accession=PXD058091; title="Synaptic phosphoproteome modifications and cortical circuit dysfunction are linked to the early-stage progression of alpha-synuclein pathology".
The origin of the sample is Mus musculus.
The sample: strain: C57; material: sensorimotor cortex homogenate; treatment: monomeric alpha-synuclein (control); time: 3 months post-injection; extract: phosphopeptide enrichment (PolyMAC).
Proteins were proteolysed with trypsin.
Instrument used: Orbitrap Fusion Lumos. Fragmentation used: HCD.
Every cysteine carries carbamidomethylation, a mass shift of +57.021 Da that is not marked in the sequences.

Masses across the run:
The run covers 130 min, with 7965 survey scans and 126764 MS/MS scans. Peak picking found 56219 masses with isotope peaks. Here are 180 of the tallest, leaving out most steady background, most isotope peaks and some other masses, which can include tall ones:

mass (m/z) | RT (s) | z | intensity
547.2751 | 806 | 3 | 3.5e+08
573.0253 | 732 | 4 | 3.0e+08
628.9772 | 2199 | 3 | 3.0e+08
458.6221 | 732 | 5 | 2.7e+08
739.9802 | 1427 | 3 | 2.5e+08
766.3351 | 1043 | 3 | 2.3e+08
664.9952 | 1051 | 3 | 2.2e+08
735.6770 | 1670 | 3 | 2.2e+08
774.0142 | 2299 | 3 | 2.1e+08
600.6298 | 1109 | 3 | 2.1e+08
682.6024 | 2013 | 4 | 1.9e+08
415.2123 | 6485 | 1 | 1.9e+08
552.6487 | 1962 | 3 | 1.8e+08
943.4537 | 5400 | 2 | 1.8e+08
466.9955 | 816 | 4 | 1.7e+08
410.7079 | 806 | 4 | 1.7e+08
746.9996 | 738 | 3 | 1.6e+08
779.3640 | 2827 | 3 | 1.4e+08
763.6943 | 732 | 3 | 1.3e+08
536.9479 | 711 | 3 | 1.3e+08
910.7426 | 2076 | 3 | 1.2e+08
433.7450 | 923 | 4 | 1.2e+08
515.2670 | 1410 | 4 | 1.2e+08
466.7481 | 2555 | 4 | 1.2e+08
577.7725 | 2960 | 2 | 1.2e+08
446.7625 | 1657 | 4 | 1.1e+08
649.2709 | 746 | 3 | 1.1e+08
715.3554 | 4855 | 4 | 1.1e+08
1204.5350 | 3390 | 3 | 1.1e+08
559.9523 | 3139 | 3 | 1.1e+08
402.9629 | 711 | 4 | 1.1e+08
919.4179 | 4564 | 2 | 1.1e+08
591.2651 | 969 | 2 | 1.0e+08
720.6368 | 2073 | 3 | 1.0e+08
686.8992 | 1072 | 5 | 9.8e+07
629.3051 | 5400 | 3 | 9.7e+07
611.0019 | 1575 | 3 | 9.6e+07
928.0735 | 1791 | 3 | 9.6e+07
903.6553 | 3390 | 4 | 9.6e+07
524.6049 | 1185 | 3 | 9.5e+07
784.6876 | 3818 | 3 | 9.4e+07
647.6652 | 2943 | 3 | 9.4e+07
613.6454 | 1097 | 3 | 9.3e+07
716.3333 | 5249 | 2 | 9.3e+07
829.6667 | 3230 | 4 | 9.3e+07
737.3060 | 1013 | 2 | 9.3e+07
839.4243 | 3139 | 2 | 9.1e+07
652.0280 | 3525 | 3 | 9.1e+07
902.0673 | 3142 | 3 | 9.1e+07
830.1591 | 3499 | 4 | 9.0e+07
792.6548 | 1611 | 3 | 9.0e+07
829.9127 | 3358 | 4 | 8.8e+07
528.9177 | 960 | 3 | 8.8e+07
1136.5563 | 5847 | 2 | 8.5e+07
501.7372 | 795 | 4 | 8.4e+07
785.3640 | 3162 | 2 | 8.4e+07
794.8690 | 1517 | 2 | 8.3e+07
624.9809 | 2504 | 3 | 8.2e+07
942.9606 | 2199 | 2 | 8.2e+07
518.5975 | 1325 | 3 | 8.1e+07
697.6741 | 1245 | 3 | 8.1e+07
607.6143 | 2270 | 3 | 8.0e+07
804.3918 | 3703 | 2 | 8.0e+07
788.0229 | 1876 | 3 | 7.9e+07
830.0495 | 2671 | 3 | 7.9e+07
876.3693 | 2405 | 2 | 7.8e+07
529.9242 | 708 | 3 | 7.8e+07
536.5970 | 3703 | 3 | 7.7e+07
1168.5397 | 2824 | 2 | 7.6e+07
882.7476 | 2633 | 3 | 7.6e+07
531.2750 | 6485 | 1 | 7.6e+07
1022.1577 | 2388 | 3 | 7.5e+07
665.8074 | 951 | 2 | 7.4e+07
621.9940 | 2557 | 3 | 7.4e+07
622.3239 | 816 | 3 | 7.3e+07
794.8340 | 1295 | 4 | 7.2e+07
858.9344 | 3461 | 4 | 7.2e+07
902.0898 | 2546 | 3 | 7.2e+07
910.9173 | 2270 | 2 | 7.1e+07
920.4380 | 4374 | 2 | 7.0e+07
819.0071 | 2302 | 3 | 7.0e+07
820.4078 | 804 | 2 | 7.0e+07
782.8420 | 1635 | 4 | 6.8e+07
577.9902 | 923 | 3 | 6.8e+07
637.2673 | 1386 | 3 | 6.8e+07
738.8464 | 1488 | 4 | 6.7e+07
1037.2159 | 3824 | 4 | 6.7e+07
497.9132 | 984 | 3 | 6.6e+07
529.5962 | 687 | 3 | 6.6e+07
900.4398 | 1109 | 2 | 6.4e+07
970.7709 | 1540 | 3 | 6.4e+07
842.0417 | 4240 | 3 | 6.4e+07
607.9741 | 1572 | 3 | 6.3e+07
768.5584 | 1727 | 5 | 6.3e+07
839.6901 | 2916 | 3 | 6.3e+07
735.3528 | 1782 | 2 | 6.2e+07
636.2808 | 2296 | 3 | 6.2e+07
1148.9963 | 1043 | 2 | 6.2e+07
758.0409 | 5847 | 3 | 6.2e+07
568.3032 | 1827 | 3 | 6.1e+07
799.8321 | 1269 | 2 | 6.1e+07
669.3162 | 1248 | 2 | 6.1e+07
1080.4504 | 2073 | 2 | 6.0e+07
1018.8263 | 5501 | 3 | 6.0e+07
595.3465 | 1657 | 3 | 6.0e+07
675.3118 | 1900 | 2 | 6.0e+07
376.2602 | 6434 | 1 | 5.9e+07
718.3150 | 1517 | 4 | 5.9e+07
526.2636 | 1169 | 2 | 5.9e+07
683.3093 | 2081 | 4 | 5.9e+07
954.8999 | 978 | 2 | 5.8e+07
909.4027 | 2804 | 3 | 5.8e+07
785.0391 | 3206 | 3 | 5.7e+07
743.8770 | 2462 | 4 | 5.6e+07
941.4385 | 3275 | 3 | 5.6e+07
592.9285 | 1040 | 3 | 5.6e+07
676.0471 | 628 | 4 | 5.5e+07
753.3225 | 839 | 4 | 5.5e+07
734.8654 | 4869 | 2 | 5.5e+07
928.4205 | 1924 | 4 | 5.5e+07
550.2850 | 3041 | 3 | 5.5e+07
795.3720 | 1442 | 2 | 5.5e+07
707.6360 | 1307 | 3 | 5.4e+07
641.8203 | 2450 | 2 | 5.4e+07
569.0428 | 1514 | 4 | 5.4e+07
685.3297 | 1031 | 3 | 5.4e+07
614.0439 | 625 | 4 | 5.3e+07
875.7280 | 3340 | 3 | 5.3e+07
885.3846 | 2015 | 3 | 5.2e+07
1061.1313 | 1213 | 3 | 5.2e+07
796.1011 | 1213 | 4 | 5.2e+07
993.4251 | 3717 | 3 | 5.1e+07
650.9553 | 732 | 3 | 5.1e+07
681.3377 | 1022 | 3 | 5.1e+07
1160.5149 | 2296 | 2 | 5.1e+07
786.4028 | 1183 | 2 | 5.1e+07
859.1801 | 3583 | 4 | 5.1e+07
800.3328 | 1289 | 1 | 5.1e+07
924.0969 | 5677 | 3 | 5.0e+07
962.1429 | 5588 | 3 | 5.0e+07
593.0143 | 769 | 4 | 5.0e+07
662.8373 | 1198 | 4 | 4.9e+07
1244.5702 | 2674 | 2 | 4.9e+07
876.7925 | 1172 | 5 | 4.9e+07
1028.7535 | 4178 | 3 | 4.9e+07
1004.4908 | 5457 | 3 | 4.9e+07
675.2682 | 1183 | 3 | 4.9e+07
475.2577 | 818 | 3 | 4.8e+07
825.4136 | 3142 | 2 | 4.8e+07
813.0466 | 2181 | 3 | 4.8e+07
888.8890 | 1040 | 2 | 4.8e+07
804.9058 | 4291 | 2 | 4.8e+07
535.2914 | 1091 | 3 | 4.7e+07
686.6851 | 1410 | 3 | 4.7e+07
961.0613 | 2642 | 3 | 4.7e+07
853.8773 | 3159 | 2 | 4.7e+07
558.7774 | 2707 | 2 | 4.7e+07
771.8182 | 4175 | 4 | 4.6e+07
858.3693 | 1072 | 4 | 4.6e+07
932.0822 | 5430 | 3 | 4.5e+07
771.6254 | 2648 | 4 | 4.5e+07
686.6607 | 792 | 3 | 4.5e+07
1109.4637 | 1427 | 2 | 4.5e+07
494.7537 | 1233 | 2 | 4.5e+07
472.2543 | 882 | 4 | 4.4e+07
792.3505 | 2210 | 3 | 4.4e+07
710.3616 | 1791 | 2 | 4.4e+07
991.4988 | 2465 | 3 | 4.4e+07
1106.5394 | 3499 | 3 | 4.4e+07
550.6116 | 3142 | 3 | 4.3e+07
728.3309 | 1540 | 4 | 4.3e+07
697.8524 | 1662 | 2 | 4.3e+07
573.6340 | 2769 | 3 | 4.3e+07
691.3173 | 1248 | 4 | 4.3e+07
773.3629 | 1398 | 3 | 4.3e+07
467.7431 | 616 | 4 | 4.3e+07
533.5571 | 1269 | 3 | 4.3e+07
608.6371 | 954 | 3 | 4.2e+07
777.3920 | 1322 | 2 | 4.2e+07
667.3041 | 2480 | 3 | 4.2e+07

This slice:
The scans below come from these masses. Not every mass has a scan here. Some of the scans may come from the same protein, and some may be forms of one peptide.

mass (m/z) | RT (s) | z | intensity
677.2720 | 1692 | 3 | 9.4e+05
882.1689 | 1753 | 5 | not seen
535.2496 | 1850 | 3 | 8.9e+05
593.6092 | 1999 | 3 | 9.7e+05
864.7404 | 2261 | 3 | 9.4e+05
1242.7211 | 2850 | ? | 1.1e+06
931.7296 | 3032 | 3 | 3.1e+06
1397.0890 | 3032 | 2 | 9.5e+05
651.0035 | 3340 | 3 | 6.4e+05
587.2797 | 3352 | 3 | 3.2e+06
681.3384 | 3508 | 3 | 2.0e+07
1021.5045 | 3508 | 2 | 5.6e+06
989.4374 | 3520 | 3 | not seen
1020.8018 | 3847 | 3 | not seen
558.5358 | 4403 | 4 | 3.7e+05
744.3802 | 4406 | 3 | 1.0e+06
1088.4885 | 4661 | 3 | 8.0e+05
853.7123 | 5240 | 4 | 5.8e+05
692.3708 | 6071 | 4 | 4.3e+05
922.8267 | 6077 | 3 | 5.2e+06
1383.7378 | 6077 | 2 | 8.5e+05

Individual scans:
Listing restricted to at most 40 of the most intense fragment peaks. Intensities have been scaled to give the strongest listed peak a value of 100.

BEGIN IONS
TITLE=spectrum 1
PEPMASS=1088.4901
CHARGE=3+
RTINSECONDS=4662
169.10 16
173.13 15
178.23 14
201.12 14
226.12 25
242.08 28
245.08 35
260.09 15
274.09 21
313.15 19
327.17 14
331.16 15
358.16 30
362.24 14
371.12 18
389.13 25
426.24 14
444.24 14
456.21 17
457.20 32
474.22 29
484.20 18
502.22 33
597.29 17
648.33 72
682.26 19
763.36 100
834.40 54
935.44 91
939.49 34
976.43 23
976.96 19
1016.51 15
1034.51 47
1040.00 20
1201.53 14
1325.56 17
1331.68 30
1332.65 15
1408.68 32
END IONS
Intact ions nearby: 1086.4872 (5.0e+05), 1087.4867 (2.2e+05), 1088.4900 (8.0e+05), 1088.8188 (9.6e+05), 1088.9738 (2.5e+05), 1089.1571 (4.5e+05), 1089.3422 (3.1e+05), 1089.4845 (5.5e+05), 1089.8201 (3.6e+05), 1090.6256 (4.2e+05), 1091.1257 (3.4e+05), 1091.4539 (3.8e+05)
Sequence: GSDELLSGSVLS(ph)SPNSNMSGMVVTAN(deam)GNDSKK (0.90)
Source protein: Polypyrimidine tract-binding protein 2 (Ptbp2, Q91Z31)
Peak assignments: int LS-CO = 173.13, int LS = 201.12, b_3-H2O = 242.08, int DE = 245.08, b_3 = 260.09, int DSK-H2O = 313.15, int DSK = 331.16, int DEL = 358.16, y_3 = 362.24, b_4-H2O = 371.12, b_4 = 389.13, a_5 = 474.22, b_5-H2O = 484.20, b_5 = 502.22, b_6-H2O = 597.29, y_6 = 648.33, y_7 = 763.36, y_8 = 834.40, y_9 = 935.44, y_19++ = 976.43, y_10-H2O = 1016.51, y_10 = 1034.51, y_27-H3PO4++ = 1332.65, y_14 = 1408.68

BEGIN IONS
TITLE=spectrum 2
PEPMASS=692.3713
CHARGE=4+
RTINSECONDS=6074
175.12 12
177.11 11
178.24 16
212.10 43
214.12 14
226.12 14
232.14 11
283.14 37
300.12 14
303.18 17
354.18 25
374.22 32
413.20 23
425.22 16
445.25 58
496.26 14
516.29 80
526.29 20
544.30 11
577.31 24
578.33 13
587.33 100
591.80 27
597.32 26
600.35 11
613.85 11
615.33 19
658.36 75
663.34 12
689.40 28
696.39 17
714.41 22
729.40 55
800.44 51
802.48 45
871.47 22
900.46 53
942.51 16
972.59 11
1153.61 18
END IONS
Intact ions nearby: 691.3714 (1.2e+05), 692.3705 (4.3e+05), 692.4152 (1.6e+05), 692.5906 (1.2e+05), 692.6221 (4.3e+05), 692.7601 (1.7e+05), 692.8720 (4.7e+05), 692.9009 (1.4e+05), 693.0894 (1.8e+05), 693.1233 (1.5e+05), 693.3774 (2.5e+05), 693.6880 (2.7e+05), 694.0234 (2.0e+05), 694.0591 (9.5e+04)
Sequence: ETSLLAVPGALS(ph)PLAIPNAAAAAAAAAAGR (0.99)
Source protein: Polypyrimidine tract-binding protein 2 (Ptbp2, Q91Z31)
Peak assignments: y_1 = 175.12, int PN = 212.10, int AAA = 214.12, int PGA = 226.12, y_2 = 232.14, int PNA = 283.14, b_3-H2O = 300.12, y_3 = 303.18, int PNAA = 354.18, y_4 = 374.22, b_4-H2O = 413.20, int PNAAA = 425.22, y_5 = 445.25, y_6 = 516.29, b_5-H2O = 526.29, b_5 = 544.30, y_14++ = 577.31, y_7 = 587.33, b_6-H2O = 597.32, b_6 = 615.33, y_8 = 658.36, b_7-H2O = 696.39, b_7 = 714.41, y_9 = 729.40, y_10 = 800.44, y_11 = 871.47, y_12 = 942.51, y_14 = 1153.61

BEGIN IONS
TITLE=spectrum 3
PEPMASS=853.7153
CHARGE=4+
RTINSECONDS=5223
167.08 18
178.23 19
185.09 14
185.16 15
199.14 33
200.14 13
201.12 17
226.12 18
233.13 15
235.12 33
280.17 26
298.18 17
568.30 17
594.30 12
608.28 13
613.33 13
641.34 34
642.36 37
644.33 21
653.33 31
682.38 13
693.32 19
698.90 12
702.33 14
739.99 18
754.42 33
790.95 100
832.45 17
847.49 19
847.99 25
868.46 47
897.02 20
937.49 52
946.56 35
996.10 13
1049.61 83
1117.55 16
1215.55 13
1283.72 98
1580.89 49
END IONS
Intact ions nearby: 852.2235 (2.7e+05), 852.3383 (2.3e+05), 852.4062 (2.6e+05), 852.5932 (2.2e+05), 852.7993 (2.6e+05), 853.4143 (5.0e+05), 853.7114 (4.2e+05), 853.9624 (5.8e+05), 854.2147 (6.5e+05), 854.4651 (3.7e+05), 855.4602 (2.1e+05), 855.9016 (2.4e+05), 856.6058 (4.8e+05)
Sequence: NIRQEINS(ph)PTSTVVVIPSIPHPSLNHGLLAK (0.80)
Source protein: Neurobeachin (Nbea, Q9EPN1), if the peptide is right
Peak assignments: int PS-H2O = 167.08, int PS = 185.09, int VV = 199.14, a_2 = 200.14, y_2-NH3 = 201.12, int PH = 235.12, int IPS-H2O = 280.17, int IPS = 298.18, b_10-H3PO4++ = 568.30, b_10-H2O++ = 608.28, b_5 = 641.34, y_12++ = 642.36, y_13++ = 698.90, b_12-H2O++ = 702.33, b_6 = 754.42, y_15++ = 790.95, y_16++ = 847.49, y_16++ isotope = 847.99, b_7 = 868.46, y_17++ = 897.02, b_8-H3PO4 = 937.49, y_18++ = 946.56, y_19++ = 996.10, y_10 = 1049.61, b_10-H2O = 1215.55, y_12 = 1283.72, y_15 = 1580.89

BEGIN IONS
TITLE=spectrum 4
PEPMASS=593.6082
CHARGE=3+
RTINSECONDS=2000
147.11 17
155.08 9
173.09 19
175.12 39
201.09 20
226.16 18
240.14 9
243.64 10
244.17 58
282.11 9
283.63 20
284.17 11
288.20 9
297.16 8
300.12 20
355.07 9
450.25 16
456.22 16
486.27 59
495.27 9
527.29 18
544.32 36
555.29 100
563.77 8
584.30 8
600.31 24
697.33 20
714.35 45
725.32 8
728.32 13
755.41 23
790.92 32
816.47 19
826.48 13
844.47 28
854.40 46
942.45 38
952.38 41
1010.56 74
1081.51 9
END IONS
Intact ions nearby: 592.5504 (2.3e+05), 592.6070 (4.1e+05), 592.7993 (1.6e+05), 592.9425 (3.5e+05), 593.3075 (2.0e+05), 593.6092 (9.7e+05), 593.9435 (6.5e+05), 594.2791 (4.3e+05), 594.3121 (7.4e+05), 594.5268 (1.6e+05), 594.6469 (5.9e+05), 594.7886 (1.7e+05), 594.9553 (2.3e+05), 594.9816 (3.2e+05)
Sequence: RTES(ph)VPSDINNPVDR (0.80) / RT(ph)ESVPSDINNPVDR (0.15)
The doubt is over which residue is modified.
Source protein: Isoform 2 of Kinase suppressor of Ras 1 (Ksr1, Q61097-2) (or a close relative)
Peak assignments for the first candidate: y_1 = 175.12, y_4++ = 243.64, int PSD-H2O = 282.11, int PSD = 300.12, b_4-H3PO4 = 456.22, y_4 = 486.27, b_5-H3PO4 = 555.29, y_10++ = 563.77, y_5 = 600.31, y_6-NH3 = 697.33, y_6 = 714.35, b_8-H3PO4 = 854.40, b_8 = 952.38, b_10-H3PO4 = 1081.51

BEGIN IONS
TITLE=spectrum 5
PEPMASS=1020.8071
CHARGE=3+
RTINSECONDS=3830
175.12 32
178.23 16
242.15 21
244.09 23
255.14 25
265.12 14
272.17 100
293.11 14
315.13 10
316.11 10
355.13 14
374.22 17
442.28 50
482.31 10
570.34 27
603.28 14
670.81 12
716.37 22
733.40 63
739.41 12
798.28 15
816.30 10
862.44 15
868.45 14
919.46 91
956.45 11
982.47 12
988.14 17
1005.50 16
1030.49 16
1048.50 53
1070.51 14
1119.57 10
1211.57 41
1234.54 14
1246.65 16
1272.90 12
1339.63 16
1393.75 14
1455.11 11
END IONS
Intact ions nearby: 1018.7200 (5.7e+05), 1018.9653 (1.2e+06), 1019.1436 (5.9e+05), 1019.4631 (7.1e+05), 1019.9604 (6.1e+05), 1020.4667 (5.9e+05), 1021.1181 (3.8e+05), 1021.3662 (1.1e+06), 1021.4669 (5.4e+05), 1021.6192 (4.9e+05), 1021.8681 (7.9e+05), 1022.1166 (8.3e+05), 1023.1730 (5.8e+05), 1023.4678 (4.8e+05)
Sequence: VRHFSQS(ph)EDTGNEVFGALHEEQPLPR selected as M+1 (0.40) / VRHFS(ph)QSEDTGNEVFGALHEEQPLPR selected as M+1 (0.35) / VRHFSQSEDT(ph)GNEVFGALHEEQPLPR selected as M+1 (0.15)
The doubt is over which residue is modified.
Source protein: Garnl1 protein (Ralgapa1, B7ZNA3)
Peak assignments for the first candidate: y_1 = 175.12, int GAL = 242.15, y_2-NH3 = 255.14, y_2 = 272.17, y_4 = 482.31, b_12-H3PO4++ = 670.81, y_6 = 739.41, y_7 = 868.45, y_8 = 1005.50, y_22-H3PO4++ = 1211.57, y_11 = 1246.65

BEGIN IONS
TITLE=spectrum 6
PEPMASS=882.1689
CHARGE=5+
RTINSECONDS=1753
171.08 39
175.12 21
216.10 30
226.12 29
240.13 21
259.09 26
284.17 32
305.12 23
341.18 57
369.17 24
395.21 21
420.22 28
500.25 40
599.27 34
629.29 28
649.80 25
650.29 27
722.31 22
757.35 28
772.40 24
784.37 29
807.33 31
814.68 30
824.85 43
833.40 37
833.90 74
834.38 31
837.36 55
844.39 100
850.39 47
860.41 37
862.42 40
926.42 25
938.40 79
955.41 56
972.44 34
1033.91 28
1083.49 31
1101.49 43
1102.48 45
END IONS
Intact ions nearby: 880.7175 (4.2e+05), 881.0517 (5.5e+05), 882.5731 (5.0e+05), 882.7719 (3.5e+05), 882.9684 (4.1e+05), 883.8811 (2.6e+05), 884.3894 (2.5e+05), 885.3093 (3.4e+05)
Sequence: QSGLYDGQTHQTVTNCAQDRES(ph)PDGSYTEEQSQESEHK (0.20) / QSGLYDGQT(ph)HQTVTNCAQDRESPDGSYTEEQSQESEHK (0.15) / QSGLYDGQTHQT(ph)VTNCAQDRESPDGSYTEEQSQESEHK (0.05)
The doubt is over which residue is modified.
Source protein: Formin-binding protein 1 (Fnbp1, Q80TY0), if the peptide is right
Peak assignments for the first candidate: b_2 = 216.10, y_2 = 284.17, b_4-NH3 = 369.17, y_3-H2O = 395.21, y_4 = 500.25, b_11-H2O++ = 599.27, y_5 = 629.29, b_12-H2O++ = 649.80, b_12-NH3++ = 650.29, y_6 = 757.35, y_7 = 844.39, y_8-NH3 = 955.41, y_8 = 972.44, y_9-H2O = 1083.49, y_9 = 1101.49

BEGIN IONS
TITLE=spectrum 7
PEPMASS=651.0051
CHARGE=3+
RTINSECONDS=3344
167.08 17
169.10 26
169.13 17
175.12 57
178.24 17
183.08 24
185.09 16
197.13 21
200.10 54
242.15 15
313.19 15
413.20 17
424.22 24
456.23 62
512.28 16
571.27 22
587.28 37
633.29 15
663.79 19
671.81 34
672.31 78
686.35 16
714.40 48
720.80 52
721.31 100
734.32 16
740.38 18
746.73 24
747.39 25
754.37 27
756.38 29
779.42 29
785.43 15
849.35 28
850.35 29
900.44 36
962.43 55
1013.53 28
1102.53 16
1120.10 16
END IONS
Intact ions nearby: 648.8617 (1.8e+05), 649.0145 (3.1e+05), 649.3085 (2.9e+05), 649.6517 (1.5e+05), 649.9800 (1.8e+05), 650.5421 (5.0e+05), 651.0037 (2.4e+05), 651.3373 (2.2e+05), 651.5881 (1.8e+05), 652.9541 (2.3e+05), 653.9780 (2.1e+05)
Sequence: AQIQAQNPSIDVVYYNK (0.99)
Source protein: Sideroflexin-3 (Sfxn3, Q91V61)
Peak assignments: b_2-NH3 = 183.08, b_2 = 200.10, b_3 = 313.19, int PSID = 413.20, y_3 = 424.22, b_5 = 512.28, y_4 = 587.28, y_5 = 686.35, b_7 = 754.37, y_6 = 785.43, y_7 = 900.44, y_8 = 1013.53

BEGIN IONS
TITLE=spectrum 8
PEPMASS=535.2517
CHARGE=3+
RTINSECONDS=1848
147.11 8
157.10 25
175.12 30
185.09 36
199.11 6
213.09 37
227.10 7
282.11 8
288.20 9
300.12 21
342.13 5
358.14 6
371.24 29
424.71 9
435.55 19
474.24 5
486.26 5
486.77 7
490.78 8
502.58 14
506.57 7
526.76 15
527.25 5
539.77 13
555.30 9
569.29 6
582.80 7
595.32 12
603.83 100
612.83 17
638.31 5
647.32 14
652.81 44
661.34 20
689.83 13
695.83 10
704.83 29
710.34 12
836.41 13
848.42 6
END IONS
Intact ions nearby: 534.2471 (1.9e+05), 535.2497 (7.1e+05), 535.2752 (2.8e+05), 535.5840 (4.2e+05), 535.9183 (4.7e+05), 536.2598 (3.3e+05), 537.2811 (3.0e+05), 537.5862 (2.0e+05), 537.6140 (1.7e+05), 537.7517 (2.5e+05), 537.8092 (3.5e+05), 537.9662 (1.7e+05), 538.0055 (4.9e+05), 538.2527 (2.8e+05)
Sequence: SPDPEMVPRGS(ph)PVR (0.99)
Source protein: Protein transport protein Sec16A (Sec16a, E9QAT4)
Peak assignments: a_2 = 157.10, y_1 = 175.12, b_2 = 185.09, int PE-CO = 199.11, int PD = 213.09, int PE = 227.10, b_3-H2O = 282.11, b_3 = 300.12, int DPE = 342.13, int PEM = 358.14, y_3 = 371.24, y_7++ = 424.71, y_11+++ = 435.55, y_8++ = 474.24, y_9-H3PO4++ = 490.78, y_9++ = 539.77, y_10-H3PO4++ = 555.30, y_11-H3PO4++ = 603.83, y_11++ = 652.81, y_12-H3PO4++ = 661.34, y_12++ = 710.34, y_7 = 848.42

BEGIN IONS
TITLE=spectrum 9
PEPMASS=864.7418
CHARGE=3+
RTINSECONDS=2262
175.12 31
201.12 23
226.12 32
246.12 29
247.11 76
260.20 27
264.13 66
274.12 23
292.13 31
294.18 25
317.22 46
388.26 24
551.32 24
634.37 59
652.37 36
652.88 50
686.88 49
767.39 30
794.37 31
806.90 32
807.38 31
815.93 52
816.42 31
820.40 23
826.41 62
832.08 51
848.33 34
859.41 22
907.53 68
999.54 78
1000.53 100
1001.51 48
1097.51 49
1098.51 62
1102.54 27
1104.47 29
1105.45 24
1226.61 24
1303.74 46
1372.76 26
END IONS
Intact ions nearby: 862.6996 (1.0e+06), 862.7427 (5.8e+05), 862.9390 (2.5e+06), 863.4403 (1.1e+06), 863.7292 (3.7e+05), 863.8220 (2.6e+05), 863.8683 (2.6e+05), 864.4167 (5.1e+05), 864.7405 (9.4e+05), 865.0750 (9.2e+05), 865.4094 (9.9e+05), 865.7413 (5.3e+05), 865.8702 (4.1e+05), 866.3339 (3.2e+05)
Sequence: QYTEDNDQKS(ph)PGNKGSLVYAGIK (0.90)
Source protein: GATOR2 complex protein MIOS (Mios, Q8VE19)
Peak assignments: y_2 = 260.20, a_2 = 264.13, b_2-H2O = 274.12, b_2 = 292.13, y_3 = 317.22, y_4 = 388.26, y_5 = 551.32, y_13++ = 652.37, y_13++ isotope = 652.88, y_14-H3PO4++ = 686.88, precursor-H3PO4+++ = 832.08, y_9 = 907.53, b_9-H2O = 1104.47, b_9-NH3 = 1105.45, y_13 = 1303.74, y_14-H3PO4 = 1372.76

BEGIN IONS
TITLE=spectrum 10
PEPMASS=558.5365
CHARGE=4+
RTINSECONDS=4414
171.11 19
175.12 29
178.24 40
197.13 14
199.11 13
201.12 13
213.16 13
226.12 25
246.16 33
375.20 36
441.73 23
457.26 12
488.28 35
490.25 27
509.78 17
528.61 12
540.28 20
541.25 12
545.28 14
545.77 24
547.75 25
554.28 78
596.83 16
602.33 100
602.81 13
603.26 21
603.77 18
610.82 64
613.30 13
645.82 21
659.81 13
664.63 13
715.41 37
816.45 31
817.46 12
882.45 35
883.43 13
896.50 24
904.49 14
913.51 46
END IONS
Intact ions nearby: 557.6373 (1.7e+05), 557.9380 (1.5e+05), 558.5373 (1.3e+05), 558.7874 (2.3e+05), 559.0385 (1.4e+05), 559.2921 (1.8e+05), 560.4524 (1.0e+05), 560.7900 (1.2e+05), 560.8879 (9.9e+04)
Sequence: DGEKRNS(ph)LPQIPTLNLEAR (0.99)
Source protein: Protein-tyrosine kinase 2-beta (Ptk2b, Q9QVP9)
Peak assignments: int PT-CO = 171.11, y_1 = 175.12, int PT = 199.11, int PQ = 226.12, y_2 = 246.16, y_3 = 375.20, b_8-H3PO4++ = 441.73, y_8++ = 457.26, y_4 = 488.28, b_9-H3PO4++ = 490.25, precursor-NH3++++ = 554.28, y_5 = 602.33, b_11-H3PO4++ = 610.82, b_11++ = 659.81, y_6 = 715.41, y_7 = 816.45, b_8-H3PO4 = 882.45, y_8 = 913.51

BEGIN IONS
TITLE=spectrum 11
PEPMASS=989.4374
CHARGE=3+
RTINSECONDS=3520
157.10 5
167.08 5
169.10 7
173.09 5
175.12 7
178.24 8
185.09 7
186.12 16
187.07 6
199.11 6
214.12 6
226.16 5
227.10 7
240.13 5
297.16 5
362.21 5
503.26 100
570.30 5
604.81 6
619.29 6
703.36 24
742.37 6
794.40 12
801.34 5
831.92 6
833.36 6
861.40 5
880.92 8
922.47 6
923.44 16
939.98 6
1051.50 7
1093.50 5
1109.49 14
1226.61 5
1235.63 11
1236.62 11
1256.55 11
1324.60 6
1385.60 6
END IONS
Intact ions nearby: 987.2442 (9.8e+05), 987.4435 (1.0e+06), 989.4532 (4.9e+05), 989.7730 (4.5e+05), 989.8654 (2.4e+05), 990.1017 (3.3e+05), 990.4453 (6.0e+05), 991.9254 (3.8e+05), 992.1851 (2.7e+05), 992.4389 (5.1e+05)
Sequence: GSPVRHS(ph)PPELSQEEFGESFADPGSSR (0.45) / GS(ph)PVRHSPPELSQEEFGESFADPGSSR (0.45)
The doubt is over which residue is modified.
Source protein: Protein transport protein Sec16A (Sec16a, E9QAT4)
Peak assignments for the first candidate: int SP-CO = 157.10, int SP-H2O = 167.08, y_1 = 175.12, int SP = 185.09, int GE = 187.07, int PE-CO = 199.11, a_3 = 214.12, int PE = 227.10, y_5 = 503.26, b_11-H3PO4++ = 570.30, b_11++ = 619.29, b_7-H3PO4 = 703.36, b_14-H3PO4++ = 742.37, b_7 = 801.34, y_9 = 923.44, y_11 = 1109.49, b_12-H3PO4 = 1226.61, y_12 = 1256.55, b_12 = 1324.60, y_13 = 1385.60

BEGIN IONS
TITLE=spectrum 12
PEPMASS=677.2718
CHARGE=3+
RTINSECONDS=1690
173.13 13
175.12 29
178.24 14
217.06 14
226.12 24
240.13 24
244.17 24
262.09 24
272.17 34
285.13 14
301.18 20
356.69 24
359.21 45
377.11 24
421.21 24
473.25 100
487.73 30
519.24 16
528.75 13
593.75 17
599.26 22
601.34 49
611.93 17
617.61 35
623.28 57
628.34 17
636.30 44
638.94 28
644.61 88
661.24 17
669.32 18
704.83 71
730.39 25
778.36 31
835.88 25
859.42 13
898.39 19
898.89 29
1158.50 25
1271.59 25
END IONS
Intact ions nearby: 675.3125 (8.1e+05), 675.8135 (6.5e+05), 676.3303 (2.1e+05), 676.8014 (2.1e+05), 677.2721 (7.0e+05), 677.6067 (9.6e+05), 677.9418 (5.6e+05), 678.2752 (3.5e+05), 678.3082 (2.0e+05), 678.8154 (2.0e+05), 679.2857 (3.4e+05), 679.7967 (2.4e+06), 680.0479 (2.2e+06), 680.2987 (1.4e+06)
Sequence: M(ox)NDFHIS(ph)DDEEKNSPR (0.99)
Source protein: Microtubule-associated protein 9 (Map9, Q3TRR0)
Peak assignments: y_1 = 175.12, b_2 = 262.09, y_2 = 272.17, int FH = 285.13, y_5++ = 301.18, y_6-H2O++ = 356.69, y_3 = 359.21, b_3 = 377.11, y_7-H2O++ = 421.21, y_4 = 473.25, y_8++ = 487.73, y_5 = 601.34, y_11-H3PO4++ = 636.30, precursor-H3PO4+++ = 644.61, b_5 = 661.24, y_12-H3PO4++ = 704.83, y_6 = 730.39, y_13-H3PO4++ = 778.36, y_14-H3PO4++ = 835.88, y_10-H3PO4 = 1158.50, y_11-H3PO4 = 1271.59

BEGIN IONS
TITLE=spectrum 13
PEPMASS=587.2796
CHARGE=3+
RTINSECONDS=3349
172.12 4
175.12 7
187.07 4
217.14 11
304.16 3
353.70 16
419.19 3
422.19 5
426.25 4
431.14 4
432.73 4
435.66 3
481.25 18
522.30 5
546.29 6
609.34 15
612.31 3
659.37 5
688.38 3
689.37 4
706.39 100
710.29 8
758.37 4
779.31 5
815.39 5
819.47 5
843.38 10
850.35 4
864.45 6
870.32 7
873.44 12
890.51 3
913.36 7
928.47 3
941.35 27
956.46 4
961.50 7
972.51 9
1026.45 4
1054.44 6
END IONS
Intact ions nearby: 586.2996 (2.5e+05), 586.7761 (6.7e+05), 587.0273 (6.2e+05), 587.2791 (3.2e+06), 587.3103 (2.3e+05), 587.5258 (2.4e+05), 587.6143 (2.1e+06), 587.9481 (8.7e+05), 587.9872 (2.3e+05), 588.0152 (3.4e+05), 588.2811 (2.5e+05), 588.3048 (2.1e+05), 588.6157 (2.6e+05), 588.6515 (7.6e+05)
Sequence: SRS(ph)IGECALPSAYIR (0.65) / S(ph)RSIGECALPSAYIR (0.35)
The doubt is over which residue is modified.
Source protein: Garnl1 protein (Ralgapa1, B7ZNA3)
Peak assignments for the first candidate: y_1 = 175.12, int GE = 187.07, y_6++ = 353.70, int PSAY = 419.19, b_8-H3PO4++ = 422.19, b_4-H3PO4 = 426.25, b_7++ = 435.66, y_4 = 522.30, y_5 = 609.34, b_6-H3PO4 = 612.31, y_6-H2O = 688.38, y_6-NH3 = 689.37, y_6 = 706.39, b_6 = 710.29, y_7 = 819.47, b_8-H3PO4 = 843.38, b_7 = 870.32, y_8 = 890.51, a_8 = 913.36, b_8 = 941.35, b_9-H3PO4 = 956.46, a_9 = 1026.45, b_9 = 1054.44

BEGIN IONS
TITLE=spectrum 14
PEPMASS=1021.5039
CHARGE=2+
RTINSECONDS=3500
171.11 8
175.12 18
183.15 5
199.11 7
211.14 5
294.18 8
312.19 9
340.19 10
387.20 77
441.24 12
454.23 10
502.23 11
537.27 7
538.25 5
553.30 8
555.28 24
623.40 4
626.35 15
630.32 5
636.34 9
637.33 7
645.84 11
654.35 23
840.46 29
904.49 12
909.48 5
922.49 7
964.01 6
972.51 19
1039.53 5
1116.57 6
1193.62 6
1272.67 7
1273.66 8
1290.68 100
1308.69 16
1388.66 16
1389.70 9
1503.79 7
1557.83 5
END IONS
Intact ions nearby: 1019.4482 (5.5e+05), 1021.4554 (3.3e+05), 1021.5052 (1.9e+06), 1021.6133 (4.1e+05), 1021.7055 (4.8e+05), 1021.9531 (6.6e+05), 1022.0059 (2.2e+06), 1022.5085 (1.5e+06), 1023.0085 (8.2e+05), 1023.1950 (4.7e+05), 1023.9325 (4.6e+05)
Sequence: TPLENVPGNLS(ph)PIKDPDR (0.99)
Source protein: Neurobeachin (Nbea, Q9EPN1)
Peak assignments: a_2 = 171.11, y_1 = 175.12, int PL-CO = 183.15, b_2 = 199.11, int PL = 211.14, b_3-H2O = 294.18, b_3 = 312.19, int PLE = 340.19, y_3 = 387.20, b_4 = 441.24, int PLEN = 454.23, y_4 = 502.23, b_5-H2O = 537.27, b_5-NH3 = 538.25, int PLENV = 553.30, b_5 = 555.28, a_6 = 626.35, y_5 = 630.32, b_6-H2O = 636.34, y_12-H3PO4++ = 645.84, b_6 = 654.35, y_7 = 840.46, y_8-H3PO4 = 909.48, precursor-H3PO4++ = 972.51, y_11-H3PO4 = 1193.62, y_12-H3PO4 = 1290.68, y_12 = 1388.66, y_14-H3PO4 = 1503.79, b_15-H3PO4 = 1557.83

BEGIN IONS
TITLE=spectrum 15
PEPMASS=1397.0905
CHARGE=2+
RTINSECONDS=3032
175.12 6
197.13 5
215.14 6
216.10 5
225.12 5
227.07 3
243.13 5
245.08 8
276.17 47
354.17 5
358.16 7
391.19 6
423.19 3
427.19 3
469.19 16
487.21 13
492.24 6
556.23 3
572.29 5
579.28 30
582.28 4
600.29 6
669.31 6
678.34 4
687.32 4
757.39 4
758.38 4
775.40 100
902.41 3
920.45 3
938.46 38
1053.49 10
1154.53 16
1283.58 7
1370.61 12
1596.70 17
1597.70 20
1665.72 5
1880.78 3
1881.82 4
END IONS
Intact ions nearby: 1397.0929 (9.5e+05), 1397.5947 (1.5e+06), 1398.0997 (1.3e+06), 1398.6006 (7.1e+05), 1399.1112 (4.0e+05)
Sequence: EIEDLSQSQS(ph)PESETDYPVSTDTR (0.98)
Source protein: Neurobeachin (Nbea, Q9EPN1)
Peak assignments: y_1 = 175.12, int PV = 197.13, a_2 = 215.14, int SQ = 216.10, b_2-H2O = 225.12, int ED-H2O = 227.07, b_2 = 243.13, int ED = 245.08, y_2 = 276.17, b_3-H2O = 354.17, int IED = 358.16, y_3 = 391.19, b_4-H2O = 469.19, b_4 = 487.21, y_4 = 492.24, a_5 = 572.29, y_5 = 579.28, b_5-H2O = 582.28, b_5 = 600.29, b_6-H2O = 669.31, y_6 = 678.34, b_6 = 687.32, y_7-H2O = 757.39, y_7 = 775.40, b_8 = 902.41, y_8-H2O = 920.45, y_8 = 938.46, y_9 = 1053.49, y_10 = 1154.53, y_11 = 1283.58, y_12 = 1370.61, y_14 = 1596.70, y_14 isotope = 1597.70, y_15-H3PO4 = 1665.72

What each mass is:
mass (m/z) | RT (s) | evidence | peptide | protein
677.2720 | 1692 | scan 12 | M(ox)NDFHIS(ph)DDEEKNSPR | Map9
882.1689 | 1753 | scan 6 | QSGLYDGQTHQTVTNCAQDRES(ph)PDGSYTEEQSQESEHK (only a guess) | Fnbp1, if the peptide is right
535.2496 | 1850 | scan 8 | SPDPEMVPRGS(ph)PVR | Sec16a
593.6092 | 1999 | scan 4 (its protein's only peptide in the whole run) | RTES(ph)VPSDINNPVDR (site uncertain) | Ksr1 (or a close relative) (rests on one peptide)
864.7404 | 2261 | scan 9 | QYTEDNDQKS(ph)PGNKGSLVYAGIK | Mios
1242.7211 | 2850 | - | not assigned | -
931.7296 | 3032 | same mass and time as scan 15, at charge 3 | EIEDLSQSQS(ph)PESETDYPVSTDTR | Nbea
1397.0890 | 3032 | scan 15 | EIEDLSQSQS(ph)PESETDYPVSTDTR | Nbea
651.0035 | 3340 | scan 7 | AQIQAQNPSIDVVYYNK | Sfxn3
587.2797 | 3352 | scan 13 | SRS(ph)IGECALPSAYIR (site uncertain) | Ralgapa1
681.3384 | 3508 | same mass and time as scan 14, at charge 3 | TPLENVPGNLS(ph)PIKDPDR | Nbea
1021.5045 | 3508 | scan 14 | TPLENVPGNLS(ph)PIKDPDR | Nbea
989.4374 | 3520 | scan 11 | GSPVRHS(ph)PPELSQEEFGESFADPGSSR (site uncertain) | Sec16a
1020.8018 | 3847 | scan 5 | VRHFSQS(ph)EDTGNEVFGALHEEQPLPR selected as M+1 (site uncertain) | Ralgapa1
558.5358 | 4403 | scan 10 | DGEKRNS(ph)LPQIPTLNLEAR | Ptk2b
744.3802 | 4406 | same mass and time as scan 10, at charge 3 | DGEKRNS(ph)LPQIPTLNLEAR | Ptk2b
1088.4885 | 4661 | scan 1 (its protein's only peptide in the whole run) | GSDELLSGSVLS(ph)SPNSNMSGMVVTAN(deam)GNDSKK | Ptbp2 (rests on one peptide)
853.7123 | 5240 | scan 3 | NIRQEINS(ph)PTSTVVVIPSIPHPSLNHGLLAK (uncertain) | Nbea, if the peptide is right
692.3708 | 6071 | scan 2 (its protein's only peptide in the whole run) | ETSLLAVPGALS(ph)PLAIPNAAAAAAAAAAGR | Ptbp2 (rests on one peptide)
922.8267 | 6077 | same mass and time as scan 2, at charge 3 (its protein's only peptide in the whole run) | ETSLLAVPGALS(ph)PLAIPNAAAAAAAAAAGR | Ptbp2 (rests on one peptide)
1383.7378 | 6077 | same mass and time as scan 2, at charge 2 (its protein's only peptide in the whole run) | ETSLLAVPGALS(ph)PLAIPNAAAAAAAAAAGR | Ptbp2 (rests on one peptide)

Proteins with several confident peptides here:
- Scans 1 and 2: 2 peptides of Polypyrimidine tract-binding protein 2 (Ptbp2, Q91Z31). These scans cover residues 15-46 and 297-326 of its 531 residues.
- Scans 5 and 13: 2 peptides of Garnl1 protein (Ralgapa1, B7ZNA3). These scans cover residues 758-772 and 815-840 of its 2082 residues.
- Scans 8 and 11: 2 peptides of Protein transport protein Sec16A (Sec16a, E9QAT4). These scans cover residues 2043-2078 of its 2357 residues.
- Scans 14 and 15: 2 peptides of Neurobeachin (Nbea, Q9EPN1). These scans cover residues 992-1015 and 1509-1526 of its 2936 residues. Scan 3 may belong here too.